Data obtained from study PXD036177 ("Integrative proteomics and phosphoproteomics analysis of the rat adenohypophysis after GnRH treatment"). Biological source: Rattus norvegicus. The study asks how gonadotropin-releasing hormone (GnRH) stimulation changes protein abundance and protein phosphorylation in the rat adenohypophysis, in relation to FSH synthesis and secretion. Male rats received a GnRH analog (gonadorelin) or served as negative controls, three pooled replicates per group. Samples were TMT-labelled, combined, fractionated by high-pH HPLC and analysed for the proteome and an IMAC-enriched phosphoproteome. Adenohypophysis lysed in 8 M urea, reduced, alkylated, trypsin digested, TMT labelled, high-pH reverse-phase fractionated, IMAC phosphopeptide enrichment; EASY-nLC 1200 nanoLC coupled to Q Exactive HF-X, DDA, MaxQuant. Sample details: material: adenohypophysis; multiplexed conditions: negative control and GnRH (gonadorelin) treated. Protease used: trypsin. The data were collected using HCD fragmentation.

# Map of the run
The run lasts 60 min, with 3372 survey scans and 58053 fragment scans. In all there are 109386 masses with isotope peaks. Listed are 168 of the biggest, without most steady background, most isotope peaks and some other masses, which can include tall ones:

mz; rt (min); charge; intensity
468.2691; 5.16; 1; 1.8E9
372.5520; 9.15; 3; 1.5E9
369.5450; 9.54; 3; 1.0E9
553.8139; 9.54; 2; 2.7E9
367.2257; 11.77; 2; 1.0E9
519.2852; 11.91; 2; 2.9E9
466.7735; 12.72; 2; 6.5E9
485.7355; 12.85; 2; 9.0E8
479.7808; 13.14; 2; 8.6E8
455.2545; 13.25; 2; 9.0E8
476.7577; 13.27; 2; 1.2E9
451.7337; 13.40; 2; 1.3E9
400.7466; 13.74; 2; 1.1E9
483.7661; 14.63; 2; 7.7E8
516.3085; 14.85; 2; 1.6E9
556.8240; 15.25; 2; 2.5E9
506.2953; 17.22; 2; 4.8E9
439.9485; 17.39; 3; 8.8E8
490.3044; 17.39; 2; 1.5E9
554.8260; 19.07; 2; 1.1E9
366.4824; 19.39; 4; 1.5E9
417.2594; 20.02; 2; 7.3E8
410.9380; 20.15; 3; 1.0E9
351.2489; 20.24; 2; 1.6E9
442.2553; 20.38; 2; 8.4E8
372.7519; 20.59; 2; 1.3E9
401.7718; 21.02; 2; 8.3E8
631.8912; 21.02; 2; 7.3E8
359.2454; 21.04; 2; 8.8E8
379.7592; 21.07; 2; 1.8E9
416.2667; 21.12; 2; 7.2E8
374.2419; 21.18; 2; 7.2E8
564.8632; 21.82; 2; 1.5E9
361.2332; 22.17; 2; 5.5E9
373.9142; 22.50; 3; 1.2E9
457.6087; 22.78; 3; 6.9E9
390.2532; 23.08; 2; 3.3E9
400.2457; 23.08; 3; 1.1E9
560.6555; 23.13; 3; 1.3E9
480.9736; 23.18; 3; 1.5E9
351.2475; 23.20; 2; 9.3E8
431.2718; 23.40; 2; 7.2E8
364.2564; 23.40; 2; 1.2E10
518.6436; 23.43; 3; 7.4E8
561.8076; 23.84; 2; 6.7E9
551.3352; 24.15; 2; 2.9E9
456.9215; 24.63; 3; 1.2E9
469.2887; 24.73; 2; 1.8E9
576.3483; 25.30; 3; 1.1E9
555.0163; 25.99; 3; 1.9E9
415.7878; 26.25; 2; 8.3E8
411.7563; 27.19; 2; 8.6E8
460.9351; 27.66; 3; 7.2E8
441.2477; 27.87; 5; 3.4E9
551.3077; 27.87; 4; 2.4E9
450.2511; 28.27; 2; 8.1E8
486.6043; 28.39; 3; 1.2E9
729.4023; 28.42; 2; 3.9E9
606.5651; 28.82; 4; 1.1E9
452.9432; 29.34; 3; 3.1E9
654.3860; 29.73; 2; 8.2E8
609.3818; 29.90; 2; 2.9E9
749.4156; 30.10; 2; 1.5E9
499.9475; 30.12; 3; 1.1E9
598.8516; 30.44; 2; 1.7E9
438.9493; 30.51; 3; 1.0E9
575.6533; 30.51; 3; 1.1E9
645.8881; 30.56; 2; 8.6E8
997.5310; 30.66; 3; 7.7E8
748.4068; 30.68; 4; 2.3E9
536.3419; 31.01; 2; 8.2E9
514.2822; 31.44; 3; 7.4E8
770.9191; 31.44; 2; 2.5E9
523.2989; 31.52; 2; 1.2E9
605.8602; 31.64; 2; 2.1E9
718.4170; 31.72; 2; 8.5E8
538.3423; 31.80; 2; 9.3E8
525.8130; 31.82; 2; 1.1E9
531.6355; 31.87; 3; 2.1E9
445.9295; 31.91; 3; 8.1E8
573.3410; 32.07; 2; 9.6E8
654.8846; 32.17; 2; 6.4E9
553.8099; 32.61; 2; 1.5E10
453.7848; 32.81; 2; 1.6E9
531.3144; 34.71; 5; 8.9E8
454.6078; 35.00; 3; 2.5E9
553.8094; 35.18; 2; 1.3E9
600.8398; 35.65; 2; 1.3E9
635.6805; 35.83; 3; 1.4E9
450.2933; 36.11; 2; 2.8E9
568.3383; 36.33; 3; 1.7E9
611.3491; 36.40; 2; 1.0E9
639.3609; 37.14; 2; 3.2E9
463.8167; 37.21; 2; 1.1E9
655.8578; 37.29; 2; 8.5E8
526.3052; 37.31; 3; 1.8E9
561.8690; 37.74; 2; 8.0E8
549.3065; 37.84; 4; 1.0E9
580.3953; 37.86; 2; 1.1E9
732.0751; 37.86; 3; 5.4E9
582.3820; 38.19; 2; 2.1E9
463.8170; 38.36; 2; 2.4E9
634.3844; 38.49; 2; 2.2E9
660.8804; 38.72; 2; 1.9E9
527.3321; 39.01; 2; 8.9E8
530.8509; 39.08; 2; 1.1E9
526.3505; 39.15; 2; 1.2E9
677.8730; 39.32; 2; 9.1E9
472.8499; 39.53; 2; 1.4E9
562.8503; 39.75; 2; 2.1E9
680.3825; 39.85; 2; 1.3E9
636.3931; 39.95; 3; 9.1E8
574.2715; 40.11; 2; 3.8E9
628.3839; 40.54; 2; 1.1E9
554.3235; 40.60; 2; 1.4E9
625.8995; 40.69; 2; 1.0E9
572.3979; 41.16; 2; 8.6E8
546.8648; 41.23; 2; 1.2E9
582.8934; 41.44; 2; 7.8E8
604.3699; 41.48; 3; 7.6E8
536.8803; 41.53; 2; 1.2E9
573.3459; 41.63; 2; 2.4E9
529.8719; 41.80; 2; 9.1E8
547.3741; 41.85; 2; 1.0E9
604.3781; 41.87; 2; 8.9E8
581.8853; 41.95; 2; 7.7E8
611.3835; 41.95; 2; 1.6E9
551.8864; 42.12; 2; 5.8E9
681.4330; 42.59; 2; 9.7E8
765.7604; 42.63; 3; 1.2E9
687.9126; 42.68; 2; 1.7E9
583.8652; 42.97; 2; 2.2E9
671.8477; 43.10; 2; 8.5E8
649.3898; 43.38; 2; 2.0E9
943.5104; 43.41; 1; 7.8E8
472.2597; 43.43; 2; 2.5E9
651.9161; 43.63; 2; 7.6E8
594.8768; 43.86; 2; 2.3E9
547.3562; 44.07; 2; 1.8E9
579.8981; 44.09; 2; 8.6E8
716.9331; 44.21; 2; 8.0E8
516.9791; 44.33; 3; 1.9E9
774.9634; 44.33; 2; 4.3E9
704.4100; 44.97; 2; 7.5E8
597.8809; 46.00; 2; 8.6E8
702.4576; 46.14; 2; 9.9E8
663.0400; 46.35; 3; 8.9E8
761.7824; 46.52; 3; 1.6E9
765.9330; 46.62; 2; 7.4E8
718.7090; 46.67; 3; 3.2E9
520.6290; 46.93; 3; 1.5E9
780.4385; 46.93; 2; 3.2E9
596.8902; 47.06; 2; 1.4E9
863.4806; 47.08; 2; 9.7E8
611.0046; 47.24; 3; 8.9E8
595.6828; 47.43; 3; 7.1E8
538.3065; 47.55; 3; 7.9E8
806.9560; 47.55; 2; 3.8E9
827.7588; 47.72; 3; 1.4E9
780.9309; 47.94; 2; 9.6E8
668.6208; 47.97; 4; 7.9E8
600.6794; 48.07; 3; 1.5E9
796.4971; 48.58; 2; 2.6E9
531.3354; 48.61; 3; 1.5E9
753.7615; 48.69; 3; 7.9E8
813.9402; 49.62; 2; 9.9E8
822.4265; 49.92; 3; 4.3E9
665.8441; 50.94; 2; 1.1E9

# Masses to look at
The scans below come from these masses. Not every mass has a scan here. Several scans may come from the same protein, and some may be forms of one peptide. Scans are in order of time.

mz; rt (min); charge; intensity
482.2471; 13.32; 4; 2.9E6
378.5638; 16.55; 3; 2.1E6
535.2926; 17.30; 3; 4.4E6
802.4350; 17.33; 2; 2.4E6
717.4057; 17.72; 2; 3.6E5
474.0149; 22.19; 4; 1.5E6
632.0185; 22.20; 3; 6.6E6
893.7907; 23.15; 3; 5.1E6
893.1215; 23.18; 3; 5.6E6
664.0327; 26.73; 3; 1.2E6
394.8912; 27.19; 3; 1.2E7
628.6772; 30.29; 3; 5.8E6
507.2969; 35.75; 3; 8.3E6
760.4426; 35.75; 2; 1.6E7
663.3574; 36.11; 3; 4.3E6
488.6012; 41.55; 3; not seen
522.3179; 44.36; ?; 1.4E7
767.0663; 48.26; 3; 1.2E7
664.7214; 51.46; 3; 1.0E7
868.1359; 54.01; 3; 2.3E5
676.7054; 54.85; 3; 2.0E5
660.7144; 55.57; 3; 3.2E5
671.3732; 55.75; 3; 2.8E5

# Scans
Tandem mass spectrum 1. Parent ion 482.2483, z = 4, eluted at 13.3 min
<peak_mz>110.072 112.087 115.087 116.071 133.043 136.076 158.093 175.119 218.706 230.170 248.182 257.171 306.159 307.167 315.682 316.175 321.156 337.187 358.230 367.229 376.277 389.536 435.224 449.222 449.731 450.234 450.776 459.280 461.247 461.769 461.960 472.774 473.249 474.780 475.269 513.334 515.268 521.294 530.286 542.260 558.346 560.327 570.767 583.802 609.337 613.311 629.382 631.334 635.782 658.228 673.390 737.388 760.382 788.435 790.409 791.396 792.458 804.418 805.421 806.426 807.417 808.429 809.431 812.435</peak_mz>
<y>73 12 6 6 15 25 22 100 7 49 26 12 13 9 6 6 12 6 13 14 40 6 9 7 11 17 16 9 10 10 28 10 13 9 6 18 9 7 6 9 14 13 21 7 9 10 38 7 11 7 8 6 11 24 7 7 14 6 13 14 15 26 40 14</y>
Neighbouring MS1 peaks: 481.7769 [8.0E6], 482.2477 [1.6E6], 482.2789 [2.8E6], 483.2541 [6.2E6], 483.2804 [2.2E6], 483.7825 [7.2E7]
Peaks accounted for:
376.277	y1
513.334	y2
257.171	y2++
337.187	y3++
515.268	y7++
583.802	y8++
389.536	y8+++
367.229	b1
530.286	b2
631.334	b3
316.175	b3++
760.382	b4
449.222	b5++
542.260	b7++
570.767	b8++
307.167	b3-H2O++
110.072	H immonium
133.043	C(cam) immonium
136.076	Y immonium
230.170	tag ion
What it could be:
1) (tmt)-HYTEHADGLC(cam)HK(tmt) (prob. 99%)
Source protein: Tyrosine-protein kinase Yes (Yes1, F1LM93)

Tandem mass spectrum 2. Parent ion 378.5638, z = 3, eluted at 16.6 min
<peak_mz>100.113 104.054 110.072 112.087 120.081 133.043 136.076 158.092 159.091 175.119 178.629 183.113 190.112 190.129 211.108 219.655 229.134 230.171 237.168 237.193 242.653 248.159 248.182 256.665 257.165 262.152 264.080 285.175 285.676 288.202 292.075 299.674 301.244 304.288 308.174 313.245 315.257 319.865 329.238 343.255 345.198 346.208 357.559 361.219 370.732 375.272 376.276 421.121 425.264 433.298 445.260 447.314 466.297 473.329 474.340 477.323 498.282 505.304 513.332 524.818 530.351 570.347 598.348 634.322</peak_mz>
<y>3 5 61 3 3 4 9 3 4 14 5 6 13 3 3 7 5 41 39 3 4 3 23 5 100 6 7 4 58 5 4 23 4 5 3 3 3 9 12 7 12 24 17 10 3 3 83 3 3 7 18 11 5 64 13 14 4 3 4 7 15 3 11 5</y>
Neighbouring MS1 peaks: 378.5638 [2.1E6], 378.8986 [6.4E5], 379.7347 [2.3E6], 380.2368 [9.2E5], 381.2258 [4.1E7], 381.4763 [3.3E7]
Peaks accounted for:
376.276	y1
473.329	y2
237.168	y2++
530.351	y3
329.238	b1
257.165	y3-NH3++
301.244	a1
104.054	M immonium
230.171	tag ion
What it could be:
1) (tmt)-VMGSGPK(tmt) (prob. 80%)
Source protein: Nonsense-mediated mRNA decay factor SMG8 (Smg8, D3ZQ80), if the peptide is right

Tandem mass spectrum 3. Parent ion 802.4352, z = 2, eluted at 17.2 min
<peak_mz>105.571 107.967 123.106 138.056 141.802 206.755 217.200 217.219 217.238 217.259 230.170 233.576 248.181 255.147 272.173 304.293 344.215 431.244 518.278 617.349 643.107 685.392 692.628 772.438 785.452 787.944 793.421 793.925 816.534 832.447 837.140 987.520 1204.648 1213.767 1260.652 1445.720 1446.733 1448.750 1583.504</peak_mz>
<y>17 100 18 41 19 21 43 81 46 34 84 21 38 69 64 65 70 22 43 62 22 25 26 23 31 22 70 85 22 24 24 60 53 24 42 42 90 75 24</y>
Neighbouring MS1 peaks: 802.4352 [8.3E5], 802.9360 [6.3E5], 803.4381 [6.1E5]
Peaks accounted for:
272.173	y2
685.392	y6
772.438	y7
987.520	y9
1260.652	y12
344.215	b1
431.244	b2
518.278	b3
617.349	b4
832.447	b6
1204.648	b10
255.147	y2-NH3
793.421	precursor-H2O++
793.925	precursor-NH3++
230.170	tag ion
What it could be:
1) (tmt)-NSSVSQSSVVQPR (prob. 99%)
Source protein: Crystallin beta-gamma domain containing 1 (Crybg1, D3ZD79)

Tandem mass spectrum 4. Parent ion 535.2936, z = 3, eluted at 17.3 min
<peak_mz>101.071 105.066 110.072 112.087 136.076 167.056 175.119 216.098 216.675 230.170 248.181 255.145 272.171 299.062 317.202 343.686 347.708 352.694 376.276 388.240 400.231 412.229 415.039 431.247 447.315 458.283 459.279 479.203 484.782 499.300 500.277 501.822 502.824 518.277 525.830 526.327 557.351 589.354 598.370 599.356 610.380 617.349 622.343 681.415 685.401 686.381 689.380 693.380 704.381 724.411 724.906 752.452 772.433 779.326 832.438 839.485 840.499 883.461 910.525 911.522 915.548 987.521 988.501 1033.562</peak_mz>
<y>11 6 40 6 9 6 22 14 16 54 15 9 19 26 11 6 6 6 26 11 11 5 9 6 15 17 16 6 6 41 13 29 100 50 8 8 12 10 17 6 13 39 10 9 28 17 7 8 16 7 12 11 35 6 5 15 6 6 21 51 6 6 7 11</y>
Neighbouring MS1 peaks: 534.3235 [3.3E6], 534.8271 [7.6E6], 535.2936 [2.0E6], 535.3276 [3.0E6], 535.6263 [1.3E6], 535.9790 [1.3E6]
The same neutral mass as scan 3, at another charge and at about the same time. Recurring here: scan 3's b2, b3, b4, b6, y2, y6, y7 and y9.
Peaks accounted for:
175.119	y1
272.171	y2
400.231	y3
499.300	y4
598.370	y5
685.401	y6
772.433	y7
987.521	y9
431.247	b2
518.277	b3
617.349	b4
704.381	b5
832.438	b6
255.145	y2-NH3
883.461	y8-NH3
988.501	b8-H2O
589.354	a4
101.071	Q immonium
112.087	R-NH3 immonium
230.170	tag ion
What it could be:
1) (tmt)-NSSVSQSSVVQPR (prob. 99%)
Source protein: Crystallin beta-gamma domain containing 1 (Crybg1, D3ZD79)

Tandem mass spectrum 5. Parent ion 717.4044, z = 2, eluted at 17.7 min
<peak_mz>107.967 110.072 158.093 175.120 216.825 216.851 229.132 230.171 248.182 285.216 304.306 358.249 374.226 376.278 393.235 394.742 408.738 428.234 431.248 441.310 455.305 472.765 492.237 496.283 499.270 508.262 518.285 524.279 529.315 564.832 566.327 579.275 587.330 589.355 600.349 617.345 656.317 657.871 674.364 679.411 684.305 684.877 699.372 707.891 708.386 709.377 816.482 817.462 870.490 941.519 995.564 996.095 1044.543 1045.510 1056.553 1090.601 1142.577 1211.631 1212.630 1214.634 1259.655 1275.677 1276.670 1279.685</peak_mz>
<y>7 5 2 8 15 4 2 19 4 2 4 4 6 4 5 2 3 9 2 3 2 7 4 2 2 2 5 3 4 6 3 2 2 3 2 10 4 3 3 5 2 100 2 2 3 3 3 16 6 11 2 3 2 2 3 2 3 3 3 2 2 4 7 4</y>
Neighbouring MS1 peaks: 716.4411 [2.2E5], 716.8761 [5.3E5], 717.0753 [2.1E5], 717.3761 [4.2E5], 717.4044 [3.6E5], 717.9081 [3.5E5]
Peaks accounted for:
376.278	y1
817.462	y6
1090.601	y9
431.248	b2
518.285	b3
617.345	b4
589.355	a4
230.171	tag ion
What it could be:
1) (tmt)-NSSVPGESAK(tmt) (prob. 55%)
Source protein: ubiquitinyl hydrolase 1 (Usp38, D3Z8K5), if the peptide is right

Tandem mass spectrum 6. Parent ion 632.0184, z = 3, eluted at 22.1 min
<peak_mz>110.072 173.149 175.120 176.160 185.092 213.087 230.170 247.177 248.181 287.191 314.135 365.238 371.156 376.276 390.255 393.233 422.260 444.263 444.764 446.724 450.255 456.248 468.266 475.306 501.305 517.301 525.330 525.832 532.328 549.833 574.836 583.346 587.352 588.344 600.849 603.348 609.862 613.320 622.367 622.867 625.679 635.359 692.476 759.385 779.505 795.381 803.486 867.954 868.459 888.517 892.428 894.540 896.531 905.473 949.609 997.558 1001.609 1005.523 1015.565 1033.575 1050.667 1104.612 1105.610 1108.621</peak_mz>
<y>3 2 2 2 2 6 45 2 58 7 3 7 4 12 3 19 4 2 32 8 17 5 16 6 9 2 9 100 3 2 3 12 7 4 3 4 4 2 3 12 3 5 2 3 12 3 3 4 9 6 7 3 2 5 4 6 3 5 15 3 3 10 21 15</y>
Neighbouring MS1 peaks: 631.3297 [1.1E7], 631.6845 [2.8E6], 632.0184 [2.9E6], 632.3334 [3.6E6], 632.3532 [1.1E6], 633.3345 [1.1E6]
Peaks accounted for:
376.276	y1
635.359	y4
795.381	y5
892.428	y6
446.724	y6++
1005.523	y7
888.517	b4
444.764	b4++
1001.609	b5
501.305	b5++
549.833	b6++
759.385	b10++
625.679	precursor-H2O+++
230.170	tag ion
What it could be:
1) (tmt)-K(tmt)EGDLPC(cam)GSDK(tmt) picked at isotope +1 (prob. 98%)
Source protein: Crystallin beta-gamma domain containing 1 (Crybg1, D3ZD79)

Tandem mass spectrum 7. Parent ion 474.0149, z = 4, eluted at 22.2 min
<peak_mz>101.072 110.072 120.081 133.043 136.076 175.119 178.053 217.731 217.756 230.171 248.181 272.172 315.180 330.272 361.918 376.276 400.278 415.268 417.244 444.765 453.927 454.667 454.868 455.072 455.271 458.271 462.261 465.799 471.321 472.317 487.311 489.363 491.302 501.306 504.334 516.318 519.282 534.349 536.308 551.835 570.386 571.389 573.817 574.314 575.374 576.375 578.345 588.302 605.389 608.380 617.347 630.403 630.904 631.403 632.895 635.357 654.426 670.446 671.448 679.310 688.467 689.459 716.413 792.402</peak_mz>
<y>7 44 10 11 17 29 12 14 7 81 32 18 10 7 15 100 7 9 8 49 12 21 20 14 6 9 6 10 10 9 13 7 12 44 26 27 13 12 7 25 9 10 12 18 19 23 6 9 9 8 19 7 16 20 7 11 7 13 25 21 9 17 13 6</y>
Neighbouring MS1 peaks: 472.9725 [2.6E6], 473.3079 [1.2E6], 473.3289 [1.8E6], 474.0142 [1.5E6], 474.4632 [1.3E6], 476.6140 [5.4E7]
Peaks accounted for:
376.276	y1
491.302	y2
635.357	y4
444.765	b4++
501.306	b5++
617.347	y4-H2O
133.043	C(cam) immonium
230.171	tag ion
What it could be:
1) (tmt)-K(tmt)EGDLPC(cam)GSDK(tmt) (prob. 99%)
Source protein: Crystallin beta-gamma domain containing 1 (Crybg1, D3ZD79)

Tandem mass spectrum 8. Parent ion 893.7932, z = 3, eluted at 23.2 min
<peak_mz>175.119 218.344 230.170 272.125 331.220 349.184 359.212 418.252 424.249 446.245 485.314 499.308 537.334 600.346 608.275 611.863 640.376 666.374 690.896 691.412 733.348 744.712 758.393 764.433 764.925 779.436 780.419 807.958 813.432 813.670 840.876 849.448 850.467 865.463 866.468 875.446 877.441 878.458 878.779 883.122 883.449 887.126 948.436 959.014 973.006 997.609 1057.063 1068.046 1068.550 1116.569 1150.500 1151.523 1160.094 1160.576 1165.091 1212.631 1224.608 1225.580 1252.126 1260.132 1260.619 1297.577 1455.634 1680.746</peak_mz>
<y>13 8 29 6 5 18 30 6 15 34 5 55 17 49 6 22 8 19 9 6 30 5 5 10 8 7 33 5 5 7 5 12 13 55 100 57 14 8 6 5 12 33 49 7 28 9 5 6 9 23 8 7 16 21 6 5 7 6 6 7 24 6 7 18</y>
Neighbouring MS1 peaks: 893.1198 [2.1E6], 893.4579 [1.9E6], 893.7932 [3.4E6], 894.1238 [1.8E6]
Peaks accounted for:
175.119	y1
349.184	y3
733.348	y7
948.436	y9
1150.500	y11
1297.577	y12
1455.634	y14
1680.746	y16
840.876	y16++
1116.569	y19++
744.712	y19+++
359.212	b1
446.245	b2
997.609	b5
499.308	b5++
611.863	b7++
640.376	b8++
690.896	b9++
764.433	b10++
865.463	b12++
973.006	b14++
1165.091	b18++
1252.126	b20++
331.220	a1
418.252	a2
887.126	precursor-H2O+++
230.170	tag ion
What it could be:
1) (tmt)-ESPPK(tmt)PQGTFSDSQPASESSR picked at isotope +2 (prob. 99%)
Source protein: Crystallin beta-gamma domain containing 1 (Crybg1, D3ZD79)

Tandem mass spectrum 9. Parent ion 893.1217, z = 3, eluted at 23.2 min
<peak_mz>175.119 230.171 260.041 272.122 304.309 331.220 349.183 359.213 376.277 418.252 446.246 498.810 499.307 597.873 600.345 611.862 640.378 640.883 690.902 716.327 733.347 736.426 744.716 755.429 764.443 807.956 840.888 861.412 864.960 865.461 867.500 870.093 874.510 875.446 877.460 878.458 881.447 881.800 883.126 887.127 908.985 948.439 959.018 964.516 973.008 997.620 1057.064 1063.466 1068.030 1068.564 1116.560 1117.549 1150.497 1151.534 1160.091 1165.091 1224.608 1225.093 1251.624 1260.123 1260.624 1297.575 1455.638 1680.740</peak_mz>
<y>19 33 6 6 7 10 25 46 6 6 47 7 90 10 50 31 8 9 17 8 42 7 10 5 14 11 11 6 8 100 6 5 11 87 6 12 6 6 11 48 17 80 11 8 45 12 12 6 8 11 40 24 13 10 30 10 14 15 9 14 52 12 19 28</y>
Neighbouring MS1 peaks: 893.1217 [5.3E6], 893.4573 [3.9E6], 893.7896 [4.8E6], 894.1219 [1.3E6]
Peaks accounted for:
175.119	y1
349.183	y3
733.347	y7
861.412	y8
948.439	y9
1063.466	y10
1150.497	y11
1297.575	y12
1455.638	y14
1680.740	y16
840.888	y16++
1068.030	y18++
1116.560	y19++
1160.091	y20++
359.213	b1
446.246	b2
997.620	b5
499.307	b5++
611.862	b7++
640.378	b8++
690.902	b9++
764.443	b10++
807.956	b11++
865.461	b12++
908.985	b13++
973.008	b14++
1057.064	b16++
1165.091	b18++
716.327	y7-NH3
755.429	b10-H2O++
331.220	a1
418.252	a2
887.127	precursor-H2O+++
230.171	tag ion
640.883	b8++ isotope
What it could be:
1) (tmt)-ESPPK(tmt)PQGTFSDSQPASESSR (prob. 99%)
Source protein: Crystallin beta-gamma domain containing 1 (Crybg1, D3ZD79)

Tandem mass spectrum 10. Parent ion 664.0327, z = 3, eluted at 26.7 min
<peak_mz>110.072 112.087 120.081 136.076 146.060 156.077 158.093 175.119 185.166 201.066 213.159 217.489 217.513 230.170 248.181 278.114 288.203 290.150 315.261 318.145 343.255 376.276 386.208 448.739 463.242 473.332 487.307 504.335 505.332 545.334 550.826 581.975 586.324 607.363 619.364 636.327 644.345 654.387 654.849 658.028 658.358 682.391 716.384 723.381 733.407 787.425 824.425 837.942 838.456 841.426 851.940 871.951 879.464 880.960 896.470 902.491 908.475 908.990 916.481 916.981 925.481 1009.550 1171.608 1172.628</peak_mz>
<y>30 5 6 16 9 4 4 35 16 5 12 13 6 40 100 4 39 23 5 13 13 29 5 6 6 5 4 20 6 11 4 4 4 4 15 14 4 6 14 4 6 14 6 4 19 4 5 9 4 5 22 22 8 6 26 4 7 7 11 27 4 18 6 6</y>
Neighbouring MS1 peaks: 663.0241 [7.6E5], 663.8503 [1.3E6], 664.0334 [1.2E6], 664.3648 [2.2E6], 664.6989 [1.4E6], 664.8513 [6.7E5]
Peaks accounted for: none made
What it could be: unassigned

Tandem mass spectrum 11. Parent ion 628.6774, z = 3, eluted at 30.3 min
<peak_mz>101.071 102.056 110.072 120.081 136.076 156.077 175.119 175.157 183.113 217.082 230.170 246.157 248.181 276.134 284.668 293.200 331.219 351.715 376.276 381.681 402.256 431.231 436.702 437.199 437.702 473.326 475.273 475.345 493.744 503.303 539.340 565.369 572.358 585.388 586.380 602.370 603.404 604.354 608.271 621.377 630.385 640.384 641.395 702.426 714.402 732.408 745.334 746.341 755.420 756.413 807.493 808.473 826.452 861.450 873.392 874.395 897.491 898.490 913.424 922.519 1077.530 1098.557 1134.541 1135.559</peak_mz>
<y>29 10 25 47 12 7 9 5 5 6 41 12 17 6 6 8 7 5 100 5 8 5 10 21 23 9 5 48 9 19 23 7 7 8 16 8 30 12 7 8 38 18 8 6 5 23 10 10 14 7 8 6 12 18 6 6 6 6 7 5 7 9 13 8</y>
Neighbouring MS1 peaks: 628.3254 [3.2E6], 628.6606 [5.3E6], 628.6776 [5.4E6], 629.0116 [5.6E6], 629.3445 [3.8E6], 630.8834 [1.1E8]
Peaks accounted for:
376.276	y1
475.345	y2
603.404	y3
807.493	y5
922.519	y6
331.219	b1
402.256	b2
503.303	b3
604.354	b4
732.408	b5
861.450	b6
1077.530	b8
1134.541	b9
586.380	y3-NH3
714.402	b5-H2O
217.082	TD internal
276.134	FQ internal
101.071	Q immonium
102.056	E immonium
120.081	F immonium
230.170	tag ion
What it could be:
1) (tmt)-TATTQETDGFQVK(tmt) (prob. 99%)
Source protein: SWI/SNF related, matrix associated, actin dependent regulator of chromatin, subfamily d, member 1 (Smarcd1, D3ZBS9)

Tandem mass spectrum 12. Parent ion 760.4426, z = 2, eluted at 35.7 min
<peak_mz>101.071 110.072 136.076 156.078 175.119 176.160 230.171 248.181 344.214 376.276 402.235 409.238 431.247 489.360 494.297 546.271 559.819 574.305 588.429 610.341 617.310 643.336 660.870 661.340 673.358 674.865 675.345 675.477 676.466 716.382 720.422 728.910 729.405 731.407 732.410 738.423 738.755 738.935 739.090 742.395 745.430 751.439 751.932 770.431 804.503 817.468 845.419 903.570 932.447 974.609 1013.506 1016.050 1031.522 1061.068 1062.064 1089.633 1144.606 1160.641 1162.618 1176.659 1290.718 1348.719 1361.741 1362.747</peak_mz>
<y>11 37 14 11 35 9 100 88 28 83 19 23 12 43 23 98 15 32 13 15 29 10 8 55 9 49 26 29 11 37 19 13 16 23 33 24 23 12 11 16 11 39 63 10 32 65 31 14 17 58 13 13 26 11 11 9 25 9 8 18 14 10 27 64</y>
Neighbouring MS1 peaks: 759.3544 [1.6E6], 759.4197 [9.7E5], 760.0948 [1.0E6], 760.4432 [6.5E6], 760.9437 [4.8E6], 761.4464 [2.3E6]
Peaks accounted for:
376.276	y1
489.360	y2
588.429	y3
804.503	y5
903.570	y6
974.609	y7
1089.633	y8
1176.659	y9
344.214	b1
431.247	b2
546.271	b3
617.310	b4
716.382	b5
845.419	b6
932.447	b7
1031.522	b8
1144.606	b9
1013.506	b8-H2O
751.439	precursor-H2O++
751.932	precursor-NH3++
230.171	tag ion
What it could be:
1) (tmt)-NSDAVESVLK(tmt) (prob. 99%)
Source protein: Crystallin beta-gamma domain containing 1 (Crybg1, D3ZD79)

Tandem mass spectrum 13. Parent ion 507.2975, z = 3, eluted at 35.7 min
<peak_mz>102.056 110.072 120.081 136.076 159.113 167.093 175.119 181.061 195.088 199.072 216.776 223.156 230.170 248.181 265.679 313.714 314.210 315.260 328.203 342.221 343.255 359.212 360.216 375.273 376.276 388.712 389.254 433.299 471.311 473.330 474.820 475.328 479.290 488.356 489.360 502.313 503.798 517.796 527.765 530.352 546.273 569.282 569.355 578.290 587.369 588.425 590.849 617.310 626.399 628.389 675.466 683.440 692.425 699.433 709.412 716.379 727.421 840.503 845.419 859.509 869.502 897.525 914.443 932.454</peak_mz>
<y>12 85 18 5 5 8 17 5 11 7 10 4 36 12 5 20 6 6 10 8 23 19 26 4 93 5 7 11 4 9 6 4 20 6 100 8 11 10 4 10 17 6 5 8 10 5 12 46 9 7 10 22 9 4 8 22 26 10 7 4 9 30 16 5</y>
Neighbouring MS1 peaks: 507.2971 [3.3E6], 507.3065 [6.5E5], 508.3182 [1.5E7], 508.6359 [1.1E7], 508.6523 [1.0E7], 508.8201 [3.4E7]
The same neutral mass as scan 12, in a different charge state and at about the same time. The peaks in common include scan 12's b3, b4, b5, b6, b7, y1, y2 and y3.
Peaks accounted for:
376.276	y1
489.360	y2
588.425	y3
675.466	y4
546.273	b3
617.310	b4
716.379	b5
845.419	b6
932.454	b7
914.443	b7-H2O
102.056	E immonium
230.170	tag ion
What it could be:
1) (tmt)-NSDAVESVLK(tmt) (prob. 99%)
Source protein: Crystallin beta-gamma domain containing 1 (Crybg1, D3ZD79)

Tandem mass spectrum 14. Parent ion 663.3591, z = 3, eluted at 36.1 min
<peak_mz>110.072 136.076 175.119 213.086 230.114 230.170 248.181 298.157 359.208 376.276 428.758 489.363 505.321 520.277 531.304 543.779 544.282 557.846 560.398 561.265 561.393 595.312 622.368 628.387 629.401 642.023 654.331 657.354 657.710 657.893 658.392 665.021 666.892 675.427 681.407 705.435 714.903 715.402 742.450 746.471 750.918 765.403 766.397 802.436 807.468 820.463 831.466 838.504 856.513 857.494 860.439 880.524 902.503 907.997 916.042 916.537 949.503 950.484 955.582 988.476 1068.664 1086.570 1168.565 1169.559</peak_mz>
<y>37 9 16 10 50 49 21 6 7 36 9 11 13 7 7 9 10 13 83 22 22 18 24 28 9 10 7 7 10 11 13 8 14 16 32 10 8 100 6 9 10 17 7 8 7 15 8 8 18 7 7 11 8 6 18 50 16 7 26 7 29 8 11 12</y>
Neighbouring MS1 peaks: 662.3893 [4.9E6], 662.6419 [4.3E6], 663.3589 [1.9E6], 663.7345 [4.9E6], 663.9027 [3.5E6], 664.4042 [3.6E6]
Peaks accounted for:
376.276	y1
505.321	y2
705.435	y4
820.463	y5
949.503	y6
1086.570	y7
543.779	y7++
595.312	b3
902.503	b6
520.277	b7++
838.504	b6-CH4SO
642.023	precursor-CH4SO+++
657.354	precursor-H2O+++
110.072	H immonium
230.170	tag ion
544.282	y7++ isotope
What it could be:
1) (tmt)-FAM(ox)PPIHEDSLEK(tmt) (prob. 99%)
Source protein: Crystallin beta-gamma domain containing 1 (Crybg1, D3ZD79)

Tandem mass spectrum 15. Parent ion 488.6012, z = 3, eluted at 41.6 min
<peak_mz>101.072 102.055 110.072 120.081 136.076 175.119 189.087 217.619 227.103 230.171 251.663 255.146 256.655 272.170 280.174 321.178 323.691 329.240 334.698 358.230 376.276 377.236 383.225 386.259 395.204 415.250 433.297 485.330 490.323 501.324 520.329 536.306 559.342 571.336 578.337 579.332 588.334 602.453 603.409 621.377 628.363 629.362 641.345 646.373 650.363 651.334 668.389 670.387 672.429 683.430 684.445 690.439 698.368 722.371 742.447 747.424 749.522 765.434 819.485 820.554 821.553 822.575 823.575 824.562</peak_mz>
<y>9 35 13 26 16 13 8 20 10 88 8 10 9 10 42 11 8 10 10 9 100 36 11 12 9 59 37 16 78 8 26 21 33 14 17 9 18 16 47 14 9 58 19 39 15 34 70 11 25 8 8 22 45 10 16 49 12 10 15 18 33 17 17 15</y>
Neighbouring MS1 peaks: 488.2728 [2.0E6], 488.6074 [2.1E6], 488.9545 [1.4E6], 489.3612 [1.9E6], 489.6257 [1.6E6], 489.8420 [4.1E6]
Peaks accounted for:
175.119	y1
395.204	y3
579.332	y5
650.363	y6
588.334	b3
102.055	E immonium
136.076	Y immonium
230.171	tag ion
What it could be:
1) (tmt)-WTAPEAALYGR (prob. 90%)
Source protein: Tyrosine-protein kinase Yes (Yes1, F1LM93) (or a close relative)

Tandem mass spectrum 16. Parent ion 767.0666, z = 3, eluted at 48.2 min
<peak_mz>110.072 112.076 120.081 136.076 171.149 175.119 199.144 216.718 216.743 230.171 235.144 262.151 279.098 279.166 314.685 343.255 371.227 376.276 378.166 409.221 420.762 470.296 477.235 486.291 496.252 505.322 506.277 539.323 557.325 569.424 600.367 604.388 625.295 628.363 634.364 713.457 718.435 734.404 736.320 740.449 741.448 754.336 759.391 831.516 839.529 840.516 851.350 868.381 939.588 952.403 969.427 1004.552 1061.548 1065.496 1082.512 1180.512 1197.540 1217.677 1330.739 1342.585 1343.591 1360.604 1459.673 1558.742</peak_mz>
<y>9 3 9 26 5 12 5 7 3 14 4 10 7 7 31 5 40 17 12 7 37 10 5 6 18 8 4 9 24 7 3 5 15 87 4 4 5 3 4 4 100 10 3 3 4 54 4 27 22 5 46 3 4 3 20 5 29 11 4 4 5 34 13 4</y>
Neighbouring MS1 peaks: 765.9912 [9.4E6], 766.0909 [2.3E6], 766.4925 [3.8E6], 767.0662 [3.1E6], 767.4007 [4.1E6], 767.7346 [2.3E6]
Peaks accounted for:
175.119	y1
262.151	y2
409.221	y3
496.252	y4
625.295	y5
754.336	y6
868.381	y7
969.427	y8
1082.512	y9
1197.540	y10
1360.604	y11
1459.673	y12
1558.742	y13
486.291	b3
557.325	b4
628.363	b5
741.448	b6
840.516	b7
939.588	b8
1217.677	b10
736.320	y6-H2O
851.350	y7-NH3
952.403	y8-NH3
1065.496	y9-NH3
1180.512	y10-NH3
1342.585	y11-H2O
600.367	a5
713.457	a6
171.149	VV-CO internal
199.144	VV internal
279.098	YD internal
378.166	VYD internal
477.235	VVYD internal
120.081	F immonium
136.076	Y immonium
230.171	tag ion
1343.591	y11-H2O isotope
What it could be:
1) (tmt)-GAQAAIVVYDITNEESFSR (prob. 99%)
Source protein: Ras-related protein Rab-5A (Rab5a, M0RC99)

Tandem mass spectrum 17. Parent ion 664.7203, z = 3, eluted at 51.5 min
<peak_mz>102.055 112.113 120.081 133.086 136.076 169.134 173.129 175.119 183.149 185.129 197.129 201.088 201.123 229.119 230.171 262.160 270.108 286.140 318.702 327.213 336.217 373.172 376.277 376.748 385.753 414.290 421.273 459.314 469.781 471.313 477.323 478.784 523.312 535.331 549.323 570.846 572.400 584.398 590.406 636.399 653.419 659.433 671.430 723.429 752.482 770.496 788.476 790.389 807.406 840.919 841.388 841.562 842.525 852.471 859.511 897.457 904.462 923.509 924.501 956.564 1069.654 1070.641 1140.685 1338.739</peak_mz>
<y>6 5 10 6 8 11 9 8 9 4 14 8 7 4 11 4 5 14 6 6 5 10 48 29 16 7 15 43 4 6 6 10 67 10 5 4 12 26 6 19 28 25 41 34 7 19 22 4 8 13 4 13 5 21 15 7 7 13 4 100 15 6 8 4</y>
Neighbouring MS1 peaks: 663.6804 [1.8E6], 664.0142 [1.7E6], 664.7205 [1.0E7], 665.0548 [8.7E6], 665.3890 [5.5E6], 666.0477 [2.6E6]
Peaks accounted for:
376.277	y1
523.312	y2
262.160	y2++
636.399	y3
318.702	y3++
723.429	y4
852.471	y5
923.509	y6
414.290	b2
471.313	b3
584.398	b4
671.430	b5
770.496	b6
956.564	b8
1069.654	b9
1140.685	b10
459.314	y2-CH4SO
572.400	y3-CH4SO
659.433	y4-CH4SO
788.476	y5-CH4SO
859.511	y6-CH4SO
653.419	b5-H2O
752.482	b6-H2O
1338.739	b12-H2O
173.129	LS-CO internal
185.129	LA internal
201.088	AE internal
201.123	LS internal
229.119	DL internal
286.140	VAD internal
373.172	SVAD internal
102.055	E immonium
230.171	tag ion
What it could be:
1) (tmt)-AIGLSVADLAESIM(ox)K(tmt) (prob. 99%)
Source protein: L-lactate dehydrogenase A chain (Ldha, P04642)

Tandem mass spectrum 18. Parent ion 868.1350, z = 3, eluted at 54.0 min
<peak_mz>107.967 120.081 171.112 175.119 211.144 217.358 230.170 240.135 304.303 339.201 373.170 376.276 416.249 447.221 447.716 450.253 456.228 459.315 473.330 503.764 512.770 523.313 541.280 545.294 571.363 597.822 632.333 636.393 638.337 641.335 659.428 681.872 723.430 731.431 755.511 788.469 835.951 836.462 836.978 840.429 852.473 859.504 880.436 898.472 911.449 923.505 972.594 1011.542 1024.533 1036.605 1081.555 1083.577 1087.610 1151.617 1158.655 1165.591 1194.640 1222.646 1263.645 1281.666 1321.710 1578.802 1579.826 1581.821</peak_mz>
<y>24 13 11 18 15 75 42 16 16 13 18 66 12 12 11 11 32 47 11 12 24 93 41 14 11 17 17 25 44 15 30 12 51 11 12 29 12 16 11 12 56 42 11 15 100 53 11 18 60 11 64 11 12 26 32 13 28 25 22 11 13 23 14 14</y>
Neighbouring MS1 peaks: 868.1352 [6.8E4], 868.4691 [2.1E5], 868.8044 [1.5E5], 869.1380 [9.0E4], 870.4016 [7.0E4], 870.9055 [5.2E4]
Relative to scan 17, this peptide measures about 610.24 Da heavier. Shared peaks include scan 17's y1, y2, y3, y4, y5 and y6. Shifted by that mass: scan 17's b2 to 1024.533 (b7 here), b3 to 1081.555 (b8 here), b4 to 1194.640 (b9 here), b5 to 1281.666 (b10 here).
Peaks accounted for:
376.276	y1
523.313	y2
636.393	y3
723.430	y4
852.473	y5
923.505	y6
1036.605	y7
1151.617	y8
1222.646	y9
1321.710	y10
450.253	b2
638.337	b4
911.449	b6
1024.533	b7
1081.555	b8
1194.640	b9
1281.666	b10
459.315	y2-CH4SO
659.428	y4-CH4SO
788.469	y5-CH4SO
972.594	y7-CH4SO
1158.655	y9-CH4SO
1263.645	b10-H2O
171.112	IG internal
373.170	SVAD internal
230.170	tag ion
What it could be:
1) (tmt)-GYTSW(ox)AIGLSVADLAESIM(ox)K(tmt) (prob. 75%)
Source protein: L-lactate dehydrogenase A chain (Ldha, P04642), if the peptide is right

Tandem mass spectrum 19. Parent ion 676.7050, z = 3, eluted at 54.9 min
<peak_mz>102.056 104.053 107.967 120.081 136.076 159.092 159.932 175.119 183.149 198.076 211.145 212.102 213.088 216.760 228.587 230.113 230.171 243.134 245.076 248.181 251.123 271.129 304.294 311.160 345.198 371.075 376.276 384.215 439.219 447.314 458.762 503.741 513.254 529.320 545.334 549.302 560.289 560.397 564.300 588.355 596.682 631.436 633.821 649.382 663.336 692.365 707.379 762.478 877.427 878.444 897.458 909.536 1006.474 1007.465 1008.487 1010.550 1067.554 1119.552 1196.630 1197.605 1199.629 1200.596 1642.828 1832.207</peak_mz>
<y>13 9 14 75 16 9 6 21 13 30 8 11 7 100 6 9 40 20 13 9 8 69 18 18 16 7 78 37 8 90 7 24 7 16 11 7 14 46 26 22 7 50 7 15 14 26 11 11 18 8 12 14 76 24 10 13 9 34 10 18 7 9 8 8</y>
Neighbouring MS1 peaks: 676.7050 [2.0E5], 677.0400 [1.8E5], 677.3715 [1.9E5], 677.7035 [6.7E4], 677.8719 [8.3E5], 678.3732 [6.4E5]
Peaks accounted for:
376.276	y1
447.314	y2
560.397	y3
631.436	y4
762.478	y5
909.536	y6
663.336	b4
877.427	b6
1006.474	b7
1119.552	b8
102.056	E immonium
104.053	M immonium
120.081	F immonium
230.171	tag ion
What it could be:
1) (tmt)-TAM(ox)NVN(deam)EIFMAIAK(tmt) (prob. 95%)
Source protein: a variant or close relative of Ras-related protein Rab-5A (Rab5a, M0RC99)

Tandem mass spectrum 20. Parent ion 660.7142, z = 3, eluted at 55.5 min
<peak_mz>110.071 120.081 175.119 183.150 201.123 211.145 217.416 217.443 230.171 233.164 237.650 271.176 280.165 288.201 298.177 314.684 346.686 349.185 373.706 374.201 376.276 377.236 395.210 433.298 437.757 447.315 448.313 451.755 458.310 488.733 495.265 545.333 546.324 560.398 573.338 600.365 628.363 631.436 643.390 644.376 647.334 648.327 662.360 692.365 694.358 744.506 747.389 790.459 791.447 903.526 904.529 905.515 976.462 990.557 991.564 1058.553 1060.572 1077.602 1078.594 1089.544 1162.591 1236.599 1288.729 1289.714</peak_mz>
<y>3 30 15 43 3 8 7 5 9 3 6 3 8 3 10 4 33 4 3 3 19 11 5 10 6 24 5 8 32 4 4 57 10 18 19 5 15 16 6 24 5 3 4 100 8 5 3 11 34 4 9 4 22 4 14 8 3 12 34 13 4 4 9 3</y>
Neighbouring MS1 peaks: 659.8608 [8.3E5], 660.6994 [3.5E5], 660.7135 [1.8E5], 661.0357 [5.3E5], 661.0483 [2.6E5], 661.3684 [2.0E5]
Peaks accounted for:
376.276	y1
447.315	y2
560.398	y3
631.436	y4
744.506	y5
648.327	b4
747.389	b5
976.462	b7
1089.544	b8
1236.599	b9
120.081	F immonium
230.171	tag ion
What it could be:
1) (tmt)-TAMN(deam)VNDLFLAIAK(tmt) (prob. 70%)
2) (tmt)-TAMNVN(deam)DLFLAIAK(tmt) (prob. 15%)
The site of the modification is ambiguous.
Source protein: a variant or close relative of Ras-related protein Rab-5A (Rab5a, M0RC99)

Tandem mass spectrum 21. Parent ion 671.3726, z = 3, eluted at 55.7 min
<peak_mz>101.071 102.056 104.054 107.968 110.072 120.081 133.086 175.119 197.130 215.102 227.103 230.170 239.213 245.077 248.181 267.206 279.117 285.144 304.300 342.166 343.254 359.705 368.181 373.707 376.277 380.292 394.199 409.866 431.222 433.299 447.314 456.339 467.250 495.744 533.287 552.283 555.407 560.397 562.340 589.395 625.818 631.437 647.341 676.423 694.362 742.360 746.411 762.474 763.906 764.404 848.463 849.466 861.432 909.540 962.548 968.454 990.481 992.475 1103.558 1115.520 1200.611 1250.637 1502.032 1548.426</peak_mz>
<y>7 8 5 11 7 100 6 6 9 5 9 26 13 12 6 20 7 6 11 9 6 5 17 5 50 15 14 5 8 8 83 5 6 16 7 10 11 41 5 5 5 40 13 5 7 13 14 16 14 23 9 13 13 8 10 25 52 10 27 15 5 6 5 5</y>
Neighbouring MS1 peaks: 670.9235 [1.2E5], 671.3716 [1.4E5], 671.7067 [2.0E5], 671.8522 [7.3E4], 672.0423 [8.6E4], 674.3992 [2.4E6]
Relative to scan 19, this peptide measures about 16.00 Da lighter. Recurring here: that scan's y1, y2, y3, y4, y5 and y6. Shifted by that mass: scan 19's b4 to 647.341, b6 to 861.432, b7 to 990.481, b8 to 1103.558.
Peaks accounted for:
376.277	y1
447.314	y2
560.397	y3
631.437	y4
762.474	y5
909.540	y6
533.287	b3
647.341	b4
746.411	b5
861.432	b6
990.481	b7
1103.558	b8
1250.637	b9
215.102	VN(deam) internal
245.077	N(deam)E internal
279.117	FM internal
102.056	E immonium
104.054	M immonium
120.081	F immonium
230.170	tag ion
What it could be:
1) (tmt)-TAMNVN(deam)EIFMAIAK(tmt) (prob. 99%)
Source protein: a variant or close relative of Ras-related protein Rab-5A (Rab5a, M0RC99)

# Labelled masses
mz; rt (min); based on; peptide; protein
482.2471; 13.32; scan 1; (tmt)-HYTEHADGLC(cam)HK(tmt); Yes1
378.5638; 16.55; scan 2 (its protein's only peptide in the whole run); (tmt)-VMGSGPK(tmt) (uncertain); Smg8, if the peptide is right (rests on one peptide)
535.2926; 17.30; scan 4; (tmt)-NSSVSQSSVVQPR; Crybg1
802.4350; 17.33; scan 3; (tmt)-NSSVSQSSVVQPR; Crybg1
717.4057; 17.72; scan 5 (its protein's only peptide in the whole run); (tmt)-NSSVPGESAK(tmt) (uncertain); Usp38, if the peptide is right (rests on one peptide)
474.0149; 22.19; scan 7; (tmt)-K(tmt)EGDLPC(cam)GSDK(tmt); Crybg1
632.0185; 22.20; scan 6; (tmt)-K(tmt)EGDLPC(cam)GSDK(tmt) picked at isotope +1; Crybg1
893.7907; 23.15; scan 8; (tmt)-ESPPK(tmt)PQGTFSDSQPASESSR picked at isotope +2; Crybg1
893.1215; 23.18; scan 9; (tmt)-ESPPK(tmt)PQGTFSDSQPASESSR; Crybg1
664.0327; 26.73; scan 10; unlabelled; -
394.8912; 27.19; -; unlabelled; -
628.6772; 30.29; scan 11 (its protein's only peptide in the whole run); (tmt)-TATTQETDGFQVK(tmt); Smarcd1 (rests on one peptide)
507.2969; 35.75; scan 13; (tmt)-NSDAVESVLK(tmt); Crybg1
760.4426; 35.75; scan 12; (tmt)-NSDAVESVLK(tmt); Crybg1
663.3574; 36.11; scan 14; (tmt)-FAM(ox)PPIHEDSLEK(tmt); Crybg1
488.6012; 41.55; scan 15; (tmt)-WTAPEAALYGR; Yes1 (or a close relative)
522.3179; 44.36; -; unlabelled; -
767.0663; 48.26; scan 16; (tmt)-GAQAAIVVYDITNEESFSR; Rab5a
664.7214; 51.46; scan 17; (tmt)-AIGLSVADLAESIM(ox)K(tmt); Ldha
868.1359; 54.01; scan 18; (tmt)-GYTSW(ox)AIGLSVADLAESIM(ox)K(tmt) (uncertain); Ldha, if the peptide is right
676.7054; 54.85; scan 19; (tmt)-TAM(ox)NVN(deam)EIFMAIAK(tmt); a variant or close relative of Rab5a
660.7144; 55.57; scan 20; (tmt)-TAMN(deam)VNDLFLAIAK(tmt) (site uncertain); a variant or close relative of Rab5a
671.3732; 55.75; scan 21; (tmt)-TAMNVN(deam)EIFMAIAK(tmt); a variant or close relative of Rab5a

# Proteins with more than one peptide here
- Scans 1 and 15: 2 peptides of Tyrosine-protein kinase Yes (Yes1, F1LM93). These scans cover residues 237-248 and 436-446 of its 541 residues. 1 of the peptides could also come from a close relative.
- Scans 3, 4, 6, 7, 8, 9, 12, 13 and 14: 5 peptides of Crystallin beta-gamma domain containing 1 (Crybg1, D3ZD79). These scans cover residues 804-824, 1093-1105, 1230-1253 and 1319-1328 of its 2080 residues.
- Scans 16, 19, 20 and 21: 3 peptides of Ras-related protein Rab-5A (Rab5a, M0RC99) or of its close relatives.